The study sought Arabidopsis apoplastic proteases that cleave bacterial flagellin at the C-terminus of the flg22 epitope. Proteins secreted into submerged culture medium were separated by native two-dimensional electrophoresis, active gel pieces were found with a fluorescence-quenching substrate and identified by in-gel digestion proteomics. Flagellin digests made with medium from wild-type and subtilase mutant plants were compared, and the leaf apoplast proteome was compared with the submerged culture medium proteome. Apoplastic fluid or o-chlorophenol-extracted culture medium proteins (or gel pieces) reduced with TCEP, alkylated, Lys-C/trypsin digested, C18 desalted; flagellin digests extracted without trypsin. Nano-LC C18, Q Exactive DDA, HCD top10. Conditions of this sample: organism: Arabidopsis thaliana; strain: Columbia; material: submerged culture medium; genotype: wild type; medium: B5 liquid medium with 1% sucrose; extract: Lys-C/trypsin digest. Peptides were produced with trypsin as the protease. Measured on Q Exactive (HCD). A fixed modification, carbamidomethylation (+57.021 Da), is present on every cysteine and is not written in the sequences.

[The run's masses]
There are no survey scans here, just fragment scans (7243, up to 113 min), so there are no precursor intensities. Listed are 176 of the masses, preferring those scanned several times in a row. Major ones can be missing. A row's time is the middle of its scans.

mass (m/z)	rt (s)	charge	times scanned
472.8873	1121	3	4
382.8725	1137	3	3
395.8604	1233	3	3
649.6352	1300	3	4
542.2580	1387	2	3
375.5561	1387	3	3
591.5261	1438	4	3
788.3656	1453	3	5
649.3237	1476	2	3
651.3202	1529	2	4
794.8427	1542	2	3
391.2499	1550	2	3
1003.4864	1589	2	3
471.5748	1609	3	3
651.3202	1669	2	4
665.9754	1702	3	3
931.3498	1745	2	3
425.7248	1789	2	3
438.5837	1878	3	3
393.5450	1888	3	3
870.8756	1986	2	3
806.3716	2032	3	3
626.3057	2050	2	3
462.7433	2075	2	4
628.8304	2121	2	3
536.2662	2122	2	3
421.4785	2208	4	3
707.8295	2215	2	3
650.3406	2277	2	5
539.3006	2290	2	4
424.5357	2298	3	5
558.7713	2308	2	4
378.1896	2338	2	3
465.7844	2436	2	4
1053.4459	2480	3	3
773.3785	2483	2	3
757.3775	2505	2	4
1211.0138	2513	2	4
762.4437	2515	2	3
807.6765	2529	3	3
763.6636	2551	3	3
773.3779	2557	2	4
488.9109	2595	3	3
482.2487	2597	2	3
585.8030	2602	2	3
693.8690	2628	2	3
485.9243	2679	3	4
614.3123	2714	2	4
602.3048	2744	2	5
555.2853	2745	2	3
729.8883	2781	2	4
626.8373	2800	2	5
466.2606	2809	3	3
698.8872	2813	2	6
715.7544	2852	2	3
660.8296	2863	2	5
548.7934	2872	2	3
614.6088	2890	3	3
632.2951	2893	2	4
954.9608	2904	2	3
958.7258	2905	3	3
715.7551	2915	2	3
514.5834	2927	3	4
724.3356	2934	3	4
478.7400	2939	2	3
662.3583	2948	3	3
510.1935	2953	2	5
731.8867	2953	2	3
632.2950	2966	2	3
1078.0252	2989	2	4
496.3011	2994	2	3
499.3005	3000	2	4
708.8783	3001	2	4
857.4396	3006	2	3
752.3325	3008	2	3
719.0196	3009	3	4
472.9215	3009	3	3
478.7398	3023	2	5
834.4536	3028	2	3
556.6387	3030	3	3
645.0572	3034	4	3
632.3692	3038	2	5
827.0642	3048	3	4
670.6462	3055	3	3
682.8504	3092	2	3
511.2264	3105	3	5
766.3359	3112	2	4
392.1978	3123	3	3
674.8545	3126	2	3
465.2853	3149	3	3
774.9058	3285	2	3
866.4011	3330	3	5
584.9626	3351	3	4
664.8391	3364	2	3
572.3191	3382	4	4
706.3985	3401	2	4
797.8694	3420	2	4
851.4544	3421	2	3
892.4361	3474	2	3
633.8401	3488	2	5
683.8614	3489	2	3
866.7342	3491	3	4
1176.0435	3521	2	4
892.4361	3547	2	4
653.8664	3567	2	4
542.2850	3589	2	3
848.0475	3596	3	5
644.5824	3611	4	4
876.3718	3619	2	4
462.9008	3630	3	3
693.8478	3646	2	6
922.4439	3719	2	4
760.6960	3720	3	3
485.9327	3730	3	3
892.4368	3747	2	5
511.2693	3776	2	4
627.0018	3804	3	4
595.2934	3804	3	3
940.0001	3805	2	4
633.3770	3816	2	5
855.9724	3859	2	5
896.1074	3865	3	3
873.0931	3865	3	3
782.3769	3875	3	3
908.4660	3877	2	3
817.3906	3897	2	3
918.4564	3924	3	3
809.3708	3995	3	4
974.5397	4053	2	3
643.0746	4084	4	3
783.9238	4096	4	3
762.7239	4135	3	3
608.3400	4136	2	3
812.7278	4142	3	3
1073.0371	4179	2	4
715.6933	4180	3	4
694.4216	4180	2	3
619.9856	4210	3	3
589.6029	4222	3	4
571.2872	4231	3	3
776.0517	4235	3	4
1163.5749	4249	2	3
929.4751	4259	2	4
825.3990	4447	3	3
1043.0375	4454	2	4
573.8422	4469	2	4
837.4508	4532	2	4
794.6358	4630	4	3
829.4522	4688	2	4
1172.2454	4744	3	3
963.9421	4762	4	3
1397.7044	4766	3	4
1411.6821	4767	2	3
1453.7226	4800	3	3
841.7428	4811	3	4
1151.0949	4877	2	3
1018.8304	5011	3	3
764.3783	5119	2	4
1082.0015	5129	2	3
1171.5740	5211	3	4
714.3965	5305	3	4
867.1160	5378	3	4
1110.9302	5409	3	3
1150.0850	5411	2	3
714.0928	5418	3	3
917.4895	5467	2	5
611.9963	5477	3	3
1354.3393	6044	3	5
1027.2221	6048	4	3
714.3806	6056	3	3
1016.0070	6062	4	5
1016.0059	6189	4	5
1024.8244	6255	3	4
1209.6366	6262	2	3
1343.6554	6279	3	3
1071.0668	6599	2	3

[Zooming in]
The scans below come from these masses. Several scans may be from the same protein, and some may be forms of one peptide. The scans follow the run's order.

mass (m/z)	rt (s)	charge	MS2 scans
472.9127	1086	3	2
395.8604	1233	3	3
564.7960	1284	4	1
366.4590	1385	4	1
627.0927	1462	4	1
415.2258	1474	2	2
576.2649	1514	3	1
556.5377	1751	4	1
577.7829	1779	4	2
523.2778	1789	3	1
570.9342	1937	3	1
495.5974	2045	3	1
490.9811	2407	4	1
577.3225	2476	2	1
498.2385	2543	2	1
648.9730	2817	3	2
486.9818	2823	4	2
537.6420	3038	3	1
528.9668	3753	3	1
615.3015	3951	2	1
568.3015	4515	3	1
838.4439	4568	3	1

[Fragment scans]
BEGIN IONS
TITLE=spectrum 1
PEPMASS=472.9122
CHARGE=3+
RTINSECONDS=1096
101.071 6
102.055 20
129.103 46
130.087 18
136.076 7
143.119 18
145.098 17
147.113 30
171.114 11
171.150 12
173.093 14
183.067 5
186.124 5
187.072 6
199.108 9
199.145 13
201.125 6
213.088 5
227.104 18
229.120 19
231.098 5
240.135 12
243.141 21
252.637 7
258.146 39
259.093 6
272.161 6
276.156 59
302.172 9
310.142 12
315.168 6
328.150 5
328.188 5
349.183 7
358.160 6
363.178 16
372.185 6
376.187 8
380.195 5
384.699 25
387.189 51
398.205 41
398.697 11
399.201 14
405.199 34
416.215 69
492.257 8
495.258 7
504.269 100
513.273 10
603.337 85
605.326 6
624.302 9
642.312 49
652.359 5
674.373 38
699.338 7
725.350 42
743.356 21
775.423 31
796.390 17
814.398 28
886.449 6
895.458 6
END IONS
Likeliest peptide: KGETPETAVVEEK, 0.99
Peak assignments: y_1 147.113 | y_2 276.156 | y_3 405.199 | y_4 504.269 | y_4 2+ 252.637 | y_5 603.337 | y_5 2+ 302.172 | y_6 674.373 | y_7 775.423 | b_2 186.124 | b_3 315.168 | b_4 416.215 | b_5 513.273 | b_6 642.312 | b_7 743.356 | b_7 2+ 372.185 | b_8 814.398 | y_1-H2O 129.103 | y_1-NH3 130.087 | y_2-H2O 258.146 | y_3-H2O 387.189 | y_8-H2O 886.449 | y_9-H2O 2+ 492.257 | b_4-H2O 398.205 | b_5-H2O 495.258 | b_6-H2O 624.302 | b_7-H2O 725.350 | b_7-H2O 2+ 363.178 | b_8-H2O 796.390 | b_8-H2O 2+ 398.697 | b_9-H2O 895.458 | AV-CO internal 143.119 | TA-CO internal 145.098 | AV internal 171.114 | VV-CO internal 171.150 | TA internal 173.093 | GE internal 187.072 | TP internal 199.108 | VV internal 199.145 | VE-CO internal 201.125 | ET-H2O internal 213.088 | PE internal 227.104 | VE internal 229.120 | ET internal 231.098 | EE internal 259.093 | TAV internal 272.161 | ETP-H2O internal 310.142 | ETP internal 328.150 | VVE internal 328.188 | VEE internal 358.160 | Imm-E 102.055

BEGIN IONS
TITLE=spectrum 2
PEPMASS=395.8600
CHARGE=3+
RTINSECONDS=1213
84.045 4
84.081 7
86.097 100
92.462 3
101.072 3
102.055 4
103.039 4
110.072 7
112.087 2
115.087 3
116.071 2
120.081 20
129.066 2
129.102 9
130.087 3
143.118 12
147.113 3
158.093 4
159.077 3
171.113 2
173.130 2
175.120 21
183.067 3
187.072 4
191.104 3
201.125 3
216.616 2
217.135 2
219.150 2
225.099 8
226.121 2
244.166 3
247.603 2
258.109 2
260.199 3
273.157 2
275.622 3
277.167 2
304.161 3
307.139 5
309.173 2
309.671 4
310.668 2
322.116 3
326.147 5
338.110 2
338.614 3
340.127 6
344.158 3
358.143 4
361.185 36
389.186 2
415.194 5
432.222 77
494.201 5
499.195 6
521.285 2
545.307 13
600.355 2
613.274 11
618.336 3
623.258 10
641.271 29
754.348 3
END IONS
Likeliest peptide: SHDGPFIAGER, 0.99
Peak assignments: y_1 175.120 | y_2 304.161 | y_3 361.185 | y_4 432.222 | y_4 2+ 216.616 | y_5 545.307 | y_5 2+ 273.157 | b_2 225.099 | b_3 340.127 | b_5 494.201 | b_5 2+ 247.603 | b_6 641.271 | b_7 754.348 | y_1-NH3 158.093 | y_3-NH3 344.158 | y_4-NH3 415.194 | b_3-H2O 322.116 | b_6-H2O 623.258 | a_6 613.274 | AG-CO internal 101.072 | AG internal 129.066 | GE-CO internal 159.077 | GE internal 187.072 | AGE internal 258.109 | Imm-E-H2O 84.045 | Imm-L/I 86.097 | Imm-E 102.055 | Imm-H 110.072 | Imm-R-NH3 112.087 | Imm-F 120.081

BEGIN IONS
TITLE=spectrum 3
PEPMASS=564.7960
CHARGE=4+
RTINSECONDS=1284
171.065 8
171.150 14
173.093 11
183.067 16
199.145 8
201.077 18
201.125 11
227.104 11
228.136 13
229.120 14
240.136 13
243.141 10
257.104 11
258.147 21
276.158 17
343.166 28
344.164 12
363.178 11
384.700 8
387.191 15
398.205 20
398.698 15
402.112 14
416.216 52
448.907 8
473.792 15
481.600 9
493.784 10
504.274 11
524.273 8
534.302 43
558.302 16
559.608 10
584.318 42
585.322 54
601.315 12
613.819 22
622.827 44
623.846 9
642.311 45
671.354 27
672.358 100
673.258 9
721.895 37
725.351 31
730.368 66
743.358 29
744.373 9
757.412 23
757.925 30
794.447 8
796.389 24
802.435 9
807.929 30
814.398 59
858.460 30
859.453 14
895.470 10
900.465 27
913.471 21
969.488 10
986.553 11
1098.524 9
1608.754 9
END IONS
Against scan 1, the neutral mass is about 839.44 Da heavier. Shared peaks include scan 1's b_4, b_6, b_7, b_8, y_2 and y_4. Moved by the same mass, divided by the ion's charge: scan 1's y_1 to 986.553 (y_8 here), y_4 2+ to 672.358 (y_11 2+ here), y_5 2+ to 721.895 (y_12 2+ here).
Likeliest peptide: KGETPETAVVEEKKPEVEEK, 0.99
Peak assignments: y_2 276.158 | y_4 504.274 | y_6 730.368 | y_7 858.460 | y_8 986.553 | y_8 2+ 493.784 | y_9 2+ 558.302 | y_10 2+ 622.827 | y_11 2+ 672.358 | y_12 2+ 721.895 | y_12 3+ 481.600 | y_13 2+ 757.412 | y_14 2+ 807.929 | b_4 416.216 | b_6 642.311 | b_7 743.358 | b_8 814.398 | b_9 913.471 | y_2-H2O 258.147 | y_3-H2O 387.191 | y_10-H2O 2+ 613.819 | b_4-H2O 398.205 | b_7-H2O 725.351 | b_7-H2O 2+ 363.178 | b_8-H2O 796.389 | b_8-H2O 2+ 398.698 | b_9-H2O 895.470 | VV-CO internal 171.150 | TA internal 173.093 | VV internal 199.145 | VE-CO internal 201.125 | PE internal 227.104 | VE internal 229.120

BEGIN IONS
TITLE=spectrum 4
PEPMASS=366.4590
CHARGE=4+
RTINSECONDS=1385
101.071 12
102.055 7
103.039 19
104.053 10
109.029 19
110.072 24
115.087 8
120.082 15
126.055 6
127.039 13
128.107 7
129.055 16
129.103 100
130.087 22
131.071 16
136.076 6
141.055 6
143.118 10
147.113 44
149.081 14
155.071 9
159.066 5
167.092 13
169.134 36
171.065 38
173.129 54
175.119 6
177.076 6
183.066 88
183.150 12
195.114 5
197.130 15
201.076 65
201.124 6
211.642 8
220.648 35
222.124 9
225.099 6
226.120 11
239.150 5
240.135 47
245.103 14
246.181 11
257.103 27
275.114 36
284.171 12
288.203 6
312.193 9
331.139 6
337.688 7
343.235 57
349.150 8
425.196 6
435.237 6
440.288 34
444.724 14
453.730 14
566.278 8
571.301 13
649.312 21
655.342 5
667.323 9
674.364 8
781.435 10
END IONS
Likeliest peptide: EKPISHMTVPPVK, 0.90
Peak assignments: y_1 147.113 | y_2 246.181 | y_3 343.235 | y_4 440.288 | y_4 2+ 220.648 | y_1-H2O 129.103 | y_1-NH3 130.087 | y_6-NH3 2+ 312.193 | b_2-H2O 240.135 | b_6-H2O 674.364 | b_6-H2O 2+ 337.688 | b_8-H2O 2+ 453.730 | a_1 102.055 | PISH internal 435.237 | PISHM internal 566.278 | PISHMT internal 667.323 | Imm-M 104.053 | Imm-H 110.072

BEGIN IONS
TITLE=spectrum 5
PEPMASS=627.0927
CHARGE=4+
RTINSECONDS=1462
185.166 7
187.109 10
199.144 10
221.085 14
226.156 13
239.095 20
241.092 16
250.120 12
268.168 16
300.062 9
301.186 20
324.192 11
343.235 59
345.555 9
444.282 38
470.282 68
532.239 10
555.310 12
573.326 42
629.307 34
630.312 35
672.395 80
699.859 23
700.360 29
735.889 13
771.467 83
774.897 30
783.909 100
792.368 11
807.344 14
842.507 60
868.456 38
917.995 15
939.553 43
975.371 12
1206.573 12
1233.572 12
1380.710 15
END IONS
Likeliest peptide: KPEVEEKKEEATPAPAVVETPVK, 0.90
Peak assignments: y_3 343.235 | y_4 444.282 | y_5 573.326 | y_6 672.395 | y_7 771.467 | y_8 842.507 | y_9 939.553 | y_9 2+ 470.282 | b_2 226.156 | b_12 2+ 699.859 | b_14 2+ 783.909 | y_5-H2O 555.310 | b_12-H2O 1380.710 | b_14-H2O 2+ 774.897 | VV internal 199.144 | PAV internal 268.168 | b_12 2+ isotope 700.360

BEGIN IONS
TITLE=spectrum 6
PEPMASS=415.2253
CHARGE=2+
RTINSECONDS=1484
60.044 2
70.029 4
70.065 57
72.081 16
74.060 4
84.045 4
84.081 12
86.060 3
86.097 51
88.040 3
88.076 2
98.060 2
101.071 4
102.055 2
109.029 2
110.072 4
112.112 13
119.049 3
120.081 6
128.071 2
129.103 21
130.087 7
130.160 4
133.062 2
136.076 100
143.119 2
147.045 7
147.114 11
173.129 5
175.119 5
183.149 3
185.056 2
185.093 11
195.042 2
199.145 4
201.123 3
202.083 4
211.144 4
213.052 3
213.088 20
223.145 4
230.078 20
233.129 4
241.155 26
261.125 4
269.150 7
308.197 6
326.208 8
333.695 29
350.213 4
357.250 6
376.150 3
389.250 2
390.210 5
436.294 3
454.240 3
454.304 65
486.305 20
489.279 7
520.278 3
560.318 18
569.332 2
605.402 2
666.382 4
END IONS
Likeliest peptide: YPDPPLK, 0.98
Peak assignments: y_1 147.114 | y_3 357.250 | y_4 454.304 | y_5 569.332 | y_6 666.382 | y_6 2+ 333.695 | b_2 261.125 | b_3 376.150 | y_1-H2O 129.103 | y_1-NH3 130.087 | y_4-H2O 436.294 | a_2 233.129 | PL-CO internal 183.149 | PD-CO internal 185.093 | PL internal 211.144 | PD internal 213.088 | PPL internal 308.197 | PDPPL internal 520.278 | Imm-P 70.065 | Imm-K-NH3 84.081 | Imm-L/I 86.097 | Imm-D 88.040 | Imm-Y 136.076

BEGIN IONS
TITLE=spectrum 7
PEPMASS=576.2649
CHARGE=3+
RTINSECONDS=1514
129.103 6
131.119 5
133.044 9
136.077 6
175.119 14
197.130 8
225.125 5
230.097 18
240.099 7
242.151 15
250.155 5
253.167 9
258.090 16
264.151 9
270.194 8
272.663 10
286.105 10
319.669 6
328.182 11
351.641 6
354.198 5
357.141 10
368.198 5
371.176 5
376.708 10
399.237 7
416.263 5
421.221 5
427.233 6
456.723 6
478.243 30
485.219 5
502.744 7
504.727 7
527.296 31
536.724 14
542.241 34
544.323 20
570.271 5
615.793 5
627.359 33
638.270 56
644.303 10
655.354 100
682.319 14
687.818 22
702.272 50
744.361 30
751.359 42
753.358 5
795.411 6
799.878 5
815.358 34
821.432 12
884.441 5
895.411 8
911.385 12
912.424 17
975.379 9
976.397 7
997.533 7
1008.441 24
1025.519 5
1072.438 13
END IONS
Likeliest peptide: LREQQPCLCGYM(+15.99)R, 0.99
Peak assignments: y_1 175.119 | y_3 485.219 | y_4 542.241 | y_5 702.272 | y_5 2+ 351.641 | y_6 815.358 | y_7 975.379 | y_8 1072.438 | y_8 2+ 536.724 | b_2 270.194 | b_3 399.237 | b_4 527.296 | b_4 2+ 264.151 | b_5 655.354 | b_5 2+ 328.182 | b_6 2+ 376.708 | b_7 2+ 456.723 | b_8 1025.519 | y_3-CH4SO 421.221 | y_4-CH4SO 478.243 | y_5-CH4SO 638.270 | y_6-CH4SO 751.359 | y_7-CH4SO 911.385 | y_8-CH4SO 1008.441 | y_8-CH4SO 2+ 504.727 | b_2-NH3 253.167 | b_5-NH3 2+ 319.669 | b_6-NH3 2+ 368.198 | b_7-NH3 895.411 | a_5 627.359 | a_8 997.533 | PC-CO internal 230.097 | PC internal 258.090 | PCL internal 371.176 | Imm-C(cam) 133.044 | Imm-Y 136.077

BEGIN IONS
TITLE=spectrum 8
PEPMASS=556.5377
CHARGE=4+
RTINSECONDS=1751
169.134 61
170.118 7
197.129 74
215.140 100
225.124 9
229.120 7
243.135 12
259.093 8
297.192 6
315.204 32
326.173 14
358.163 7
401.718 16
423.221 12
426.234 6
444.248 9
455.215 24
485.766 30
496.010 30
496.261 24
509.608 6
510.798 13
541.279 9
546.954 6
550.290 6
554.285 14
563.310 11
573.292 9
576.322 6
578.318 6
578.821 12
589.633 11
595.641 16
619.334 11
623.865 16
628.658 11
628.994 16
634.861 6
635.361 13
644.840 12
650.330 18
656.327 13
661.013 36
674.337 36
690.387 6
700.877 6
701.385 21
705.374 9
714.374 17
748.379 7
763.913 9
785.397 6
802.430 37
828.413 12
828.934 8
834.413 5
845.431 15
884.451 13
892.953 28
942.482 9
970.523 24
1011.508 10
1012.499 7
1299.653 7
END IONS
Likeliest peptide: EIPVEEVKAEEPAKTEEPAK, 0.99
Peak assignments: y_3 315.204 | y_4 444.248 | y_5 573.292 | y_6 674.337 | y_7 802.430 | y_7 2+ 401.718 | y_9 970.523 | y_9 2+ 485.766 | y_10 2+ 550.290 | y_12 1299.653 | y_12 2+ 650.330 | y_13 2+ 714.374 | y_14 2+ 763.913 | y_14 3+ 509.608 | y_15 2+ 828.413 | y_16 2+ 892.953 | y_16 3+ 595.641 | y_17 2+ 942.482 | y_17 3+ 628.658 | y_18 3+ 661.013 | y_18 4+ 496.010 | b_2 243.135 | y_3-H2O 297.192 | y_4-H2O 426.234 | y_6-H2O 656.327 | y_7-NH3 785.397 | y_10-H2O 2+ 541.279 | y_13-H2O 2+ 705.374 | y_16-NH3 2+ 884.451 | b_2-H2O 225.124 | b_10-NH3 2+ 554.285 | a_2 215.140 | PV-CO internal 169.134 | PV internal 197.129 | VE internal 229.120 | EE internal 259.093 | PVE internal 326.173 | VEE internal 358.163 | PVEE internal 455.215 | y_18 4+ isotope 496.261 | y_17 3+ isotope 628.994

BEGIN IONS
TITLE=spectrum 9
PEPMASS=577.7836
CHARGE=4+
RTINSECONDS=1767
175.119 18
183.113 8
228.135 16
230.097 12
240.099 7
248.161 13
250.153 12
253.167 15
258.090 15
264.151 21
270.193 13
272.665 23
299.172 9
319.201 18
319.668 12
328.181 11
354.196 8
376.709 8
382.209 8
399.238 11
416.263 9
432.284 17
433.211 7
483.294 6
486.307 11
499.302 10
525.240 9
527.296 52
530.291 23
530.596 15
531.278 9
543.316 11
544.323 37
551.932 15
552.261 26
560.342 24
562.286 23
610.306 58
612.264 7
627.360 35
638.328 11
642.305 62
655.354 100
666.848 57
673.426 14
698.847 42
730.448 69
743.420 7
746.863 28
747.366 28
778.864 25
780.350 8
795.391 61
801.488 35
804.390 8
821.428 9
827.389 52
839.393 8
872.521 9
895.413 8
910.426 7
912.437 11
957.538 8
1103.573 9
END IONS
Compared with scan 7, this peptide measures about 581.33 Da heavier. Shared peaks include scan 7's b_2, b_3, b_4, b_4 2+, b_5, b_5 2+, b_6 2+ and y_1. Shifted by that mass, divided by the ion's charge: scan 7's y_5 2+ to 642.305 (y_10 2+ here), y_8 2+ to 827.389 (y_13 2+ here).
Likeliest peptide: LREQQPCLCGYM(+15.99)RNPTLR, 0.99
Peak assignments: y_1 175.119 | y_4 486.307 | y_9 2+ 562.286 | y_10 2+ 642.305 | y_11 2+ 698.847 | y_12 2+ 778.864 | y_13 2+ 827.389 | y_13 3+ 551.932 | b_2 270.193 | b_3 399.238 | b_4 527.296 | b_4 2+ 264.151 | b_5 655.354 | b_5 2+ 328.181 | b_6 2+ 376.709 | b_7 912.437 | y_9-CH4SO 2+ 530.291 | y_10-CH4SO 2+ 610.306 | y_11-CH4SO 2+ 666.848 | y_12-CH4SO 2+ 746.863 | y_13-CH4SO 2+ 795.391 | b_2-NH3 253.167 | b_3-NH3 382.209 | b_5-NH3 638.328 | b_5-NH3 2+ 319.668 | b_7-NH3 895.413 | a_4 499.302 | a_5 627.360 | y_13 3+ isotope 552.261 | y_12-CH4SO 2+ isotope 747.366

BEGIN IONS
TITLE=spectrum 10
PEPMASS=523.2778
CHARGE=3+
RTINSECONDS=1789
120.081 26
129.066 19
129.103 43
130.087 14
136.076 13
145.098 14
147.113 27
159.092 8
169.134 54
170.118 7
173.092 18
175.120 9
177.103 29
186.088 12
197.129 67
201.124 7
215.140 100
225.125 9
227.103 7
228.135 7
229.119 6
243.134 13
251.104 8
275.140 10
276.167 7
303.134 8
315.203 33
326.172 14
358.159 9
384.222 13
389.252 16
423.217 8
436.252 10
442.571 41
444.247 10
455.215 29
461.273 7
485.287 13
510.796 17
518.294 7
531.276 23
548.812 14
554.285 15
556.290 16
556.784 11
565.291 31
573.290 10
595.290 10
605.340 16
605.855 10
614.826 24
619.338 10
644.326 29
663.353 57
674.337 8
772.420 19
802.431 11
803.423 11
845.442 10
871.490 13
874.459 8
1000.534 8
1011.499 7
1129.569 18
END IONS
Compared with scan 8, this peptide measures about 655.31 Da lighter. The peaks in common include scan 8's b_2, y_3, y_4 and y_5. Shifted by that mass, divided by the ion's charge: that scan's y_14 2+ to 436.252 (y_8 2+ here), y_16 2+ to 565.291 (y_10 2+ here), y_17 2+ to 614.826 (y_11 2+ here), y_18 3+ to 442.571 (y_12 3+ here).
Likeliest peptide: EIPVEEVKAEEPAK, 0.99
Peak assignments: y_1 147.113 | y_3 315.203 | y_4 444.247 | y_5 573.290 | y_6 644.326 | y_7 772.420 | y_8 871.490 | y_8 2+ 436.252 | y_9 1000.534 | y_10 1129.569 | y_10 2+ 565.291 | y_11 2+ 614.826 | y_12 2+ 663.353 | y_12 3+ 442.571 | b_2 243.134 | y_1-H2O 129.103 | y_1-NH3 130.087 | y_2-NH3 201.124 | y_10-H2O 2+ 556.290 | b_2-H2O 225.125 | b_10-NH3 2+ 554.285 | a_2 215.140 | PV-CO internal 169.134 | PV internal 197.129 | EP internal 227.103 | VE internal 229.119 | PVE internal 326.172 | VEE internal 358.159 | PVEE internal 455.215

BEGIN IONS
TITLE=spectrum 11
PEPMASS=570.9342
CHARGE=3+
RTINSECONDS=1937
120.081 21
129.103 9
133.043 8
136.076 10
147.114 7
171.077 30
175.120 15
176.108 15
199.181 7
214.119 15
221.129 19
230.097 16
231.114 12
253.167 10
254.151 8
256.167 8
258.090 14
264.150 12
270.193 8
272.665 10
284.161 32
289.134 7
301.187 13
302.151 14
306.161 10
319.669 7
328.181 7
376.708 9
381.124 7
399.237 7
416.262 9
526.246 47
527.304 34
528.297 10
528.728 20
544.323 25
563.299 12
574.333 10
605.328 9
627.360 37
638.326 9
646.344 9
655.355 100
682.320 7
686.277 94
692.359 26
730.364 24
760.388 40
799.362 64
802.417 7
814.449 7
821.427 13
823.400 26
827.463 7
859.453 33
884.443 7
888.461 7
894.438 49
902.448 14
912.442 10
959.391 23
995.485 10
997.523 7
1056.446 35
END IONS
Relative to scan 7, this peptide measures about 15.99 Da lighter. Shared peaks include scan 7's b_2, b_3, b_4 2+, b_5, b_5 2+, b_6 2+ and y_1. Moved by the same mass: that scan's y_4 to 526.246, y_5 to 686.277, y_6 to 799.362, y_7 to 959.391, y_8 to 1056.446.
Likeliest peptide: LREQQPCLCGYMR, 0.99
Peak assignments: y_1 175.120 | y_2 306.161 | y_4 526.246 | y_5 686.277 | y_6 799.362 | y_7 959.391 | y_8 1056.446 | y_8 2+ 528.728 | b_2 270.193 | b_3 399.237 | b_4 2+ 264.150 | b_5 655.355 | b_5 2+ 328.181 | b_6 2+ 376.708 | b_7 912.442 | y_2-NH3 289.134 | b_2-NH3 253.167 | b_5-NH3 638.326 | b_5-NH3 2+ 319.669 | a_5 627.360 | a_7 884.443 | PC-CO internal 230.097 | PC internal 258.090 | CGY internal 381.124 | Imm-C(cam) 133.043 | Imm-Y 136.076

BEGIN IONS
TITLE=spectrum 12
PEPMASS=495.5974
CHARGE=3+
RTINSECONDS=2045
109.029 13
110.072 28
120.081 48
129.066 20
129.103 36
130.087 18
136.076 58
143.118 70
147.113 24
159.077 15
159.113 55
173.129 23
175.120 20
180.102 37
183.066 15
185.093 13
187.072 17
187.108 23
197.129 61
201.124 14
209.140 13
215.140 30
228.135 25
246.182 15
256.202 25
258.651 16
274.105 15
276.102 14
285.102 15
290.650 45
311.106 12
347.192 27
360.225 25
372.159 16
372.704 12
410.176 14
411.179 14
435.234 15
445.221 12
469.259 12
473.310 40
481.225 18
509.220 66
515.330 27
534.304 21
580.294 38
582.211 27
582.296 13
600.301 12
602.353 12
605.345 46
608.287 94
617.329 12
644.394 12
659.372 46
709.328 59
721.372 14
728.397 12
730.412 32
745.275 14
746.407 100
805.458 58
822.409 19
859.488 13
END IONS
Likeliest peptide: EIM(+15.99)HVISGELNVK, 0.99
Peak assignments: y_1 147.113 | y_2 246.182 | y_3 360.225 | y_4 473.310 | y_5 602.353 | y_6 659.372 | y_7 746.407 | y_8 859.488 | y_1-H2O 129.103 | y_1-NH3 130.087 | y_7-H2O 728.397 | b_3-H2O 372.159 | b_4-H2O 509.220 | b_5-H2O 608.287 | b_6-H2O 721.372 | a_2 215.140 | SGE internal 274.105 | Imm-H 110.072

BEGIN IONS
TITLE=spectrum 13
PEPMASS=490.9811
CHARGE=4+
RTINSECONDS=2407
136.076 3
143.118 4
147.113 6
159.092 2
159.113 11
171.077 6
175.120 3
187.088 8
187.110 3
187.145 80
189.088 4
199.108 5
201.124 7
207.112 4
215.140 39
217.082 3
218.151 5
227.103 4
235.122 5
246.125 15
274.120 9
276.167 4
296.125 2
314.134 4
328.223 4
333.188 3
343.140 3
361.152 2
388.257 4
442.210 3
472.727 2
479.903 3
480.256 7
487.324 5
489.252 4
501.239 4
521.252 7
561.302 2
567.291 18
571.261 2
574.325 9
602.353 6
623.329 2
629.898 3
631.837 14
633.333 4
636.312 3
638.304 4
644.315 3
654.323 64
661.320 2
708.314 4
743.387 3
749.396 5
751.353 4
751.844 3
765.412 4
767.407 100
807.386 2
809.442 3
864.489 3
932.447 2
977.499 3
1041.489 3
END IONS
Likeliest peptide: SWSVPESFPHVHNYM(+15.99)K, 0.90
Peak assignments: y_1 147.113 | y_4 571.261 | y_5 708.314 | y_6 807.386 | y_7 2+ 472.727 | y_8 1041.489 | y_8 2+ 521.252 | y_10 2+ 638.304 | y_12 2+ 751.353 | y_12 3+ 501.239 | b_2 274.120 | b_3 361.152 | y_5-CH4SO 644.315 | y_6-CH4SO 743.387 | y_8-CH4SO 977.499 | y_8-CH4SO 2+ 489.252 | b_3-H2O 343.140 | b_4-H2O 442.210 | a_2 246.125 | Imm-Y 136.076 | Imm-W 159.092
Probably co-isolated: TLLSSFASR, 2+, precursor 491.27. Ions: y_1 175.120 | b_2 215.140 | b_3 328.223 | y_3 333.188 | y_4 480.256 | y_5 567.291 | y_6 654.323 | y_7 767.407

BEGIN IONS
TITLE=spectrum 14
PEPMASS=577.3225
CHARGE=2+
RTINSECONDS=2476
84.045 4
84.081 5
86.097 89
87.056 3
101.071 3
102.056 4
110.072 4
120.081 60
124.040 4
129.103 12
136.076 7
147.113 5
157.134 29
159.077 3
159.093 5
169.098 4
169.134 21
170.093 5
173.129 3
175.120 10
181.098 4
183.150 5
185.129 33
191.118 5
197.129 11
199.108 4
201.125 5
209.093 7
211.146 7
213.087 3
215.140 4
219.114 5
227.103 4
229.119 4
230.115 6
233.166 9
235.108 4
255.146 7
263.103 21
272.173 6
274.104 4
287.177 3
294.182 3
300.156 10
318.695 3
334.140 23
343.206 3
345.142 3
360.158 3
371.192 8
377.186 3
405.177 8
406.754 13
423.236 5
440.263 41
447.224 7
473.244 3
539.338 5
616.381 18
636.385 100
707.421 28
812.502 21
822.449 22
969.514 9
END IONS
Likeliest peptide: LAFDAPVPAPR, 0.99
Peak assignments: y_1 175.120 | y_2 272.173 | y_3 343.206 | y_4 440.263 | y_5 539.338 | y_6 636.385 | y_6 2+ 318.695 | y_7 707.421 | y_8 822.449 | y_9 969.514 | b_2 185.129 | b_4 447.224 | y_2-NH3 255.146 | y_4-NH3 423.236 | a_2 157.134 | AP internal 169.098 | PV-CO internal 169.134 | AF-CO internal 191.118 | PV internal 197.129 | AF internal 219.114 | FD-CO internal 235.108 | FD internal 263.103 | PVP internal 294.182 | AFD internal 334.140 | AFDA internal 405.177 | Imm-L/I 86.097 | Imm-F 120.081

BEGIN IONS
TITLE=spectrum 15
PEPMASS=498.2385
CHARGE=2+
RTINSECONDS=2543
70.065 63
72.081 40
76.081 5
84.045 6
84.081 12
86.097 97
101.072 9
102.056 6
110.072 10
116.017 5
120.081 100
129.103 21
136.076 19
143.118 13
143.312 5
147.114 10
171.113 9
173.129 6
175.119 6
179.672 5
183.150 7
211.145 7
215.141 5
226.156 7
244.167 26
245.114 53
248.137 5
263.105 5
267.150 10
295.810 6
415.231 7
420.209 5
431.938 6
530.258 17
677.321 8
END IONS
Likeliest peptide: unknown

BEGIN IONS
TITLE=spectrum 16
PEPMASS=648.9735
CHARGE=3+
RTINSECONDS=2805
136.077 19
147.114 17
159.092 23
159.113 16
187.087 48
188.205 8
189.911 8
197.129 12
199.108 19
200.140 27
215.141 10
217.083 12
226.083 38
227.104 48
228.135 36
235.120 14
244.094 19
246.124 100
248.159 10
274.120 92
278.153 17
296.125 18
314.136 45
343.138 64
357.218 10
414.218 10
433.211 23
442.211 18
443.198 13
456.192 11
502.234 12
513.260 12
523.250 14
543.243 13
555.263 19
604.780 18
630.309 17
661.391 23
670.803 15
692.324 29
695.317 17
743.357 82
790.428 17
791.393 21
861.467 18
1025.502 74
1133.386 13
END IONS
Relative to scan 13, the neutral mass is about 16.00 Da lighter. Recurring here: scan 13's b_2 and y_1. Shifted by that mass, divided by the ion's charge: scan 13's y_4 to 555.263, y_5 to 692.324, y_6 to 791.393, y_8 to 1025.502, y_8 2+ to 513.260.
Likeliest peptide: SWSVPESFPHVHNYMK, 0.99
Peak assignments: y_1 147.114 | y_2 278.153 | y_4 555.263 | y_5 692.324 | y_6 791.393 | y_8 1025.502 | y_8 2+ 513.260 | y_10 2+ 630.309 | y_12 2+ 743.357 | b_2 274.120 | b_3-H2O 343.138 | b_4-H2O 442.211 | a_2 246.124 | VP internal 197.129 | PE-CO internal 199.108 | ES internal 217.083 | PE internal 227.104 | PH internal 235.120 | PES-H2O internal 296.125 | PES internal 314.136 | PESFPH internal 695.317 | Imm-Y 136.077 | Imm-W 159.092

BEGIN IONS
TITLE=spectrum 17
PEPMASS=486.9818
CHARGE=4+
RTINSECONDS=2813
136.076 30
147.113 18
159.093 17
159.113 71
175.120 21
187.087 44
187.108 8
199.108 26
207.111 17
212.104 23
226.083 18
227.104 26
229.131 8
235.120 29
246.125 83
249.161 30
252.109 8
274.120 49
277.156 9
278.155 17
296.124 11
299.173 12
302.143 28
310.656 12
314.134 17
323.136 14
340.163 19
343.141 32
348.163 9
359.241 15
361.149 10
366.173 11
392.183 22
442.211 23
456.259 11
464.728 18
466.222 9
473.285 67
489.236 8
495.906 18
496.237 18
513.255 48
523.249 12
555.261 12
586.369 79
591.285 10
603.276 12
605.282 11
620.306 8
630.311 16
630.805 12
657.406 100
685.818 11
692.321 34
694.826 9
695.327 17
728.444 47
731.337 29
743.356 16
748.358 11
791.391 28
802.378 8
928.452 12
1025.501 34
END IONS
Same neutral mass as scan 16, in a different charge state and at about the same time. Recurring here: scan 16's y_2, y_4, y_5, y_6, y_8, y_8 2+, y_10 2+ and y_12 2+.
Likeliest peptide: SWSVPESFPHVHNYMK, 0.99
Peak assignments: y_1 147.113 | y_2 278.155 | y_4 555.261 | y_5 692.321 | y_6 791.391 | y_7 928.452 | y_7 2+ 464.728 | y_8 1025.501 | y_8 2+ 513.255 | y_10 2+ 630.311 | y_11 2+ 694.826 | y_12 2+ 743.356 | y_12 3+ 495.906 | b_2 274.120 | b_3 361.149 | y_11-H2O 2+ 685.818 | b_3-H2O 343.141 | b_4-H2O 442.211 | a_2 246.125 | PES-H2O internal 296.124 | PES internal 314.134 | PHVHNY internal 748.358 | Imm-Y 136.076 | Imm-W 159.093 | y_12 3+ isotope 496.237
Probably co-isolated: LYDPNQAALNALR, 3+, precursor 486.93. Ions: y_1 175.120 | b_2 277.156 | y_3 359.241 | b_3 392.183 | y_4 473.285 | b_4 489.236 | y_5 586.369 | b_5 603.276 | y_6 657.406 | y_7 728.444 | b_6 731.337 | b_7 802.378

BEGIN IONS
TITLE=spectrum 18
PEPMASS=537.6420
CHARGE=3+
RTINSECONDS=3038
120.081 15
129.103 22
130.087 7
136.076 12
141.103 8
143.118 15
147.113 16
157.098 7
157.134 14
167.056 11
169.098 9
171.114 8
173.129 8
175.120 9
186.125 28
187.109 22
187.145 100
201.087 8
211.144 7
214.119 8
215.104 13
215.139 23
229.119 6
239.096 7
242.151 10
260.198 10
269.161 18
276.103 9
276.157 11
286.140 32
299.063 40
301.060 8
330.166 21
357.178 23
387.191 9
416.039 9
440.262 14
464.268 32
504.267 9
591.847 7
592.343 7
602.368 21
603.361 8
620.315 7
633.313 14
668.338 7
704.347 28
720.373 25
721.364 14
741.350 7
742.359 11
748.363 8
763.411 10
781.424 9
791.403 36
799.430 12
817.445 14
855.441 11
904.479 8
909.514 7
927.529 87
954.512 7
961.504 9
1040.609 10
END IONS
Likeliest peptide: TLDVAALPGDRIELK, 0.99
Peak assignments: y_1 147.113 | y_2 260.198 | y_8 927.529 | y_8 2+ 464.268 | y_9 1040.609 | y_11 2+ 591.847 | b_2 215.139 | b_3 330.166 | y_1-H2O 129.103 | y_1-NH3 130.087 | y_8-H2O 909.514 | a_2 187.145 | VAA internal 242.151 | DVA internal 286.140 | DVAA internal 357.178 | PGDRIE internal 668.338
Probably co-isolated: YRTIGEALAEVEEK, 3+, precursor 536.62. Ions: y_2 276.157 | y_4 504.267 | y_5 633.313 | y_6 704.347 | b_6 720.373 | b_7 791.403

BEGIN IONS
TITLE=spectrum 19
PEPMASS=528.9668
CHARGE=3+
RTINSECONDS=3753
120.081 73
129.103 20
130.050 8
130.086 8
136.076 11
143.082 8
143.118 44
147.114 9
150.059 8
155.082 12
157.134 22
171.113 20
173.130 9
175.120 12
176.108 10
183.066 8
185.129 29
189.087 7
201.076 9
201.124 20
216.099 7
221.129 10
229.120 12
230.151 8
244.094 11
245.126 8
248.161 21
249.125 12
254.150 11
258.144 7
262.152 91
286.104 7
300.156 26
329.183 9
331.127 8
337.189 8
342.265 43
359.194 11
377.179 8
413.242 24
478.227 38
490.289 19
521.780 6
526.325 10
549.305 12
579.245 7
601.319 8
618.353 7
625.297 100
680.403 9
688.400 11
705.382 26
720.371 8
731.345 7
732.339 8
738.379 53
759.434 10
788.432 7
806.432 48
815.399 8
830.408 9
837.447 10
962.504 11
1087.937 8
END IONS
Likeliest peptide: IALDLPGVTSQLETK, 0.99
Peak assignments: y_1 147.114 | y_2 248.161 | y_4 490.289 | y_5 618.353 | y_6 705.382 | y_7 806.432 | b_2 185.129 | b_4 413.242 | b_5 526.325 | b_7 680.403 | y_1-H2O 129.103 | y_1-NH3 130.086 | y_2-H2O 230.151 | y_3-H2O 359.194 | y_5-NH3 601.319 | y_10-NH3 2+ 521.780 | a_2 157.134 | PGV internal 254.150 | GVT internal 258.144 | ALD internal 300.156 | SQL internal 329.183

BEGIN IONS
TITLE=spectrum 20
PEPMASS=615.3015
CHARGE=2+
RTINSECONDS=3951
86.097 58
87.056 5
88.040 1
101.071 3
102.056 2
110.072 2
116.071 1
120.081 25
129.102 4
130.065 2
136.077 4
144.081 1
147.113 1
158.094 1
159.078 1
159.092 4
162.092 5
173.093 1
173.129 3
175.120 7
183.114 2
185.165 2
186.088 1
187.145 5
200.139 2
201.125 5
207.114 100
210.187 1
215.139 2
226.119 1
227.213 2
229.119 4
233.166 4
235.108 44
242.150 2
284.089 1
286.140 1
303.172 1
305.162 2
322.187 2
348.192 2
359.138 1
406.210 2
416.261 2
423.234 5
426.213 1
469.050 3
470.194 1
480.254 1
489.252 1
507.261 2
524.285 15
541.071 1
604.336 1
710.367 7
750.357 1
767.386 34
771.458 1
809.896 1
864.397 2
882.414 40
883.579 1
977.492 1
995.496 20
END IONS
Likeliest peptide: SFIDGWTTFR, 0.99
Peak assignments: y_1 175.120 | y_2 322.187 | y_3 423.234 | y_4 524.285 | y_5 710.367 | y_6 767.386 | y_7 882.414 | y_8 995.496 | b_2 235.108 | b_3 348.192 | y_1-NH3 158.094 | y_2-NH3 305.162 | y_3-NH3 406.210 | y_4-NH3 507.261 | y_6-NH3 750.357 | y_7-H2O 864.397 | y_8-H2O 977.492 | y_8-H2O 2+ 489.252 | a_2 207.114 | ID-CO internal 201.125 | ID internal 229.119 | IDG internal 286.140 | DGW internal 359.138 | Imm-L/I 86.097 | Imm-D 88.040 | Imm-F 120.081 | Imm-W 159.092

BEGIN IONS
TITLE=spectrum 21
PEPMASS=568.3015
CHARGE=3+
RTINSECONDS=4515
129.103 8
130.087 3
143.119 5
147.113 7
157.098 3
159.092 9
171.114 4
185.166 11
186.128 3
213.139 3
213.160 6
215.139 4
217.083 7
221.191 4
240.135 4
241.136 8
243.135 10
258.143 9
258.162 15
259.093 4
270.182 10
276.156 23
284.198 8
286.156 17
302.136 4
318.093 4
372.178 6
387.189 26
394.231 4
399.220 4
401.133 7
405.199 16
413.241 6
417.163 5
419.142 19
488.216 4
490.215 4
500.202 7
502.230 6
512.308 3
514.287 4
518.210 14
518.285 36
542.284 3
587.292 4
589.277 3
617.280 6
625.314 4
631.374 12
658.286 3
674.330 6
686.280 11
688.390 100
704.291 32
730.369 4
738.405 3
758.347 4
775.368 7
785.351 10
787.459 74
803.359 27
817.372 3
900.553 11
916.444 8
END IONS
Likeliest peptide: WVTDSDVIVGILEEK, 0.99
Peak assignments: y_1 147.113 | y_2 276.156 | y_3 405.199 | y_4 518.285 | y_5 631.374 | y_6 688.390 | y_7 787.459 | y_7 2+ 394.231 | b_2 286.156 | b_4 502.230 | b_6 704.291 | b_7 803.359 | b_8 916.444 | y_1-H2O 129.103 | y_1-NH3 130.087 | y_2-H2O 258.143 | y_3-H2O 387.189 | b_6-H2O 686.280 | b_7-H2O 785.351 | a_2 258.162 | a_7 775.368 | GI-CO internal 143.119 | VG internal 157.098 | GI internal 171.114 | VI-CO internal 185.166 | VI internal 213.160 | LE-CO internal 215.139 | TD internal 217.083 | LE internal 243.135 | EE internal 259.093 | IVG internal 270.182 | GIL internal 284.198 | SDV internal 302.136 | DSD internal 318.093 | LEE internal 372.178 | GILE internal 413.241 | DSDV internal 417.163 | TDSD internal 419.142 | Imm-W 159.092

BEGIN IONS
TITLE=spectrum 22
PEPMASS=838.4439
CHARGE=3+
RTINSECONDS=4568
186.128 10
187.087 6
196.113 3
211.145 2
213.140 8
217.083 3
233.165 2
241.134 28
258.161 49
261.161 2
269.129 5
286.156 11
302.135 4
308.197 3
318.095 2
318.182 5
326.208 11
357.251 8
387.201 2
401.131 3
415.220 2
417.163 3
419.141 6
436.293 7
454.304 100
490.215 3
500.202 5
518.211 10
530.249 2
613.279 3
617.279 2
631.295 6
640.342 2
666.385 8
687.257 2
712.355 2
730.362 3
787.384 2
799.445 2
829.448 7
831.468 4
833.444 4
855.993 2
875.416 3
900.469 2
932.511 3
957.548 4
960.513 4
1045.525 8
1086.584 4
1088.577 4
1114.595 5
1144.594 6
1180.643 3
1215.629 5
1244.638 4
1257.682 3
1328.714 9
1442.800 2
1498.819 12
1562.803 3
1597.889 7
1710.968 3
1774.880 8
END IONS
Relative to scan 21, the neutral mass is about 810.43 Da heavier. The peaks in common include that scan's b_2. Moved by the same mass: scan 21's y_1 to 957.548 (y_8 here), y_2 to 1086.584 (y_9 here), y_3 to 1215.629 (y_10 here), y_4 to 1328.714 (y_11 here), y_6 to 1498.819 (y_13 here).
Likeliest peptide: WVTDSDVIVGILEEKYPDPPLK, 0.99
Peak assignments: y_3 357.251 | y_4 454.304 | y_6 666.385 | y_7 829.448 | y_8 957.548 | y_9 1086.584 | y_10 1215.629 | y_11 1328.714 | y_13 1498.819 | y_14 1597.889 | y_14 2+ 799.445 | y_15 1710.968 | y_15 2+ 855.993 | y_20 2+ 1114.595 | b_2 286.156 | b_3 387.201 | y_4-H2O 436.293 | a_2 258.161 | PL internal 211.145 | TD internal 217.083 | SDV internal 302.135 | PPL internal 308.197 | DSD internal 318.095 | SDVI internal 415.220 | DSDV internal 417.163 | TDSD internal 419.141

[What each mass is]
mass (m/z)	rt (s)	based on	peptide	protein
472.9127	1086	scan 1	KGETPETAVVEEK	PCAP1
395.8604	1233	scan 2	SHDGPFIAGER	DHAR1
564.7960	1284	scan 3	KGETPETAVVEEKKPEVEEK	PCAP1
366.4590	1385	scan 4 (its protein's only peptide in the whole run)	EKPISHMTVPPVK	BCB (rests on one peptide)
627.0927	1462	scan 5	KPEVEEKKEEATPAPAVVETPVK	PCAP1
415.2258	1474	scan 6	YPDPPLK	DHAR1
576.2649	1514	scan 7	LREQQPCLCGYM(+15.99)R	hypothetical protein (A0A178WPD2)
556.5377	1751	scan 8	EIPVEEVKAEEPAKTEEPAK	PCAP1
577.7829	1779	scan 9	LREQQPCLCGYM(+15.99)RNPTLR	hypothetical protein (A0A178WPD2)
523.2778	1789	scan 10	EIPVEEVKAEEPAK	PCAP1
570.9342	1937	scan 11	LREQQPCLCGYMR	hypothetical protein (A0A178WPD2)
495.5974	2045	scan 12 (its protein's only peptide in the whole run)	EIM(+15.99)HVISGELNVK	ppnP (rests on one peptide)
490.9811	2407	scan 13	SWSVPESFPHVHNYM(+15.99)K	DHAR1
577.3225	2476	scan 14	LAFDAPVPAPR	pilQ
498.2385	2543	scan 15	unassigned	-
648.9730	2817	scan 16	SWSVPESFPHVHNYMK	DHAR1
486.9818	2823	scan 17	SWSVPESFPHVHNYMK	DHAR1
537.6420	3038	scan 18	TLDVAALPGDRIELK	pilQ
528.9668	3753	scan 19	IALDLPGVTSQLETK	pilQ
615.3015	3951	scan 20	SFIDGWTTFR	PME44 (or a close relative)
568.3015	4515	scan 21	WVTDSDVIVGILEEK	DHAR1
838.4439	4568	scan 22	WVTDSDVIVGILEEKYPDPPLK	DHAR1

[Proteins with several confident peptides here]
- Scans 1, 3, 5, 8 and 10: 5 peptides of Plasma membrane-associated cation-binding protein 1 (PCAP1, Q96262, Arabidopsis thaliana). These scans cover residues 138-157 and 174-209 of its 225 residues.
- Scans 2, 6, 13, 16, 17, 21 and 22: 5 peptides of Glutathione S-transferase DHAR1, mitochondrial (DHAR1, Q9FWR4, Arabidopsis thaliana). These scans cover residues 69-90, 136-146 and 170-185 of its 213 residues.
- Scans 7, 9 and 11: 2 peptides of hypothetical protein (At1g48750, A0A178WPD2, Arabidopsis thaliana). These scans cover residues 55-72 of its 94 residues.
- Scans 14, 18 and 19: 3 peptides of Type IV pilus biogenesis protein PilQ (pilQ, Q87V13, Pseudomonas syringae). These scans cover residues 45-70 and 80-94 of its 718 residues.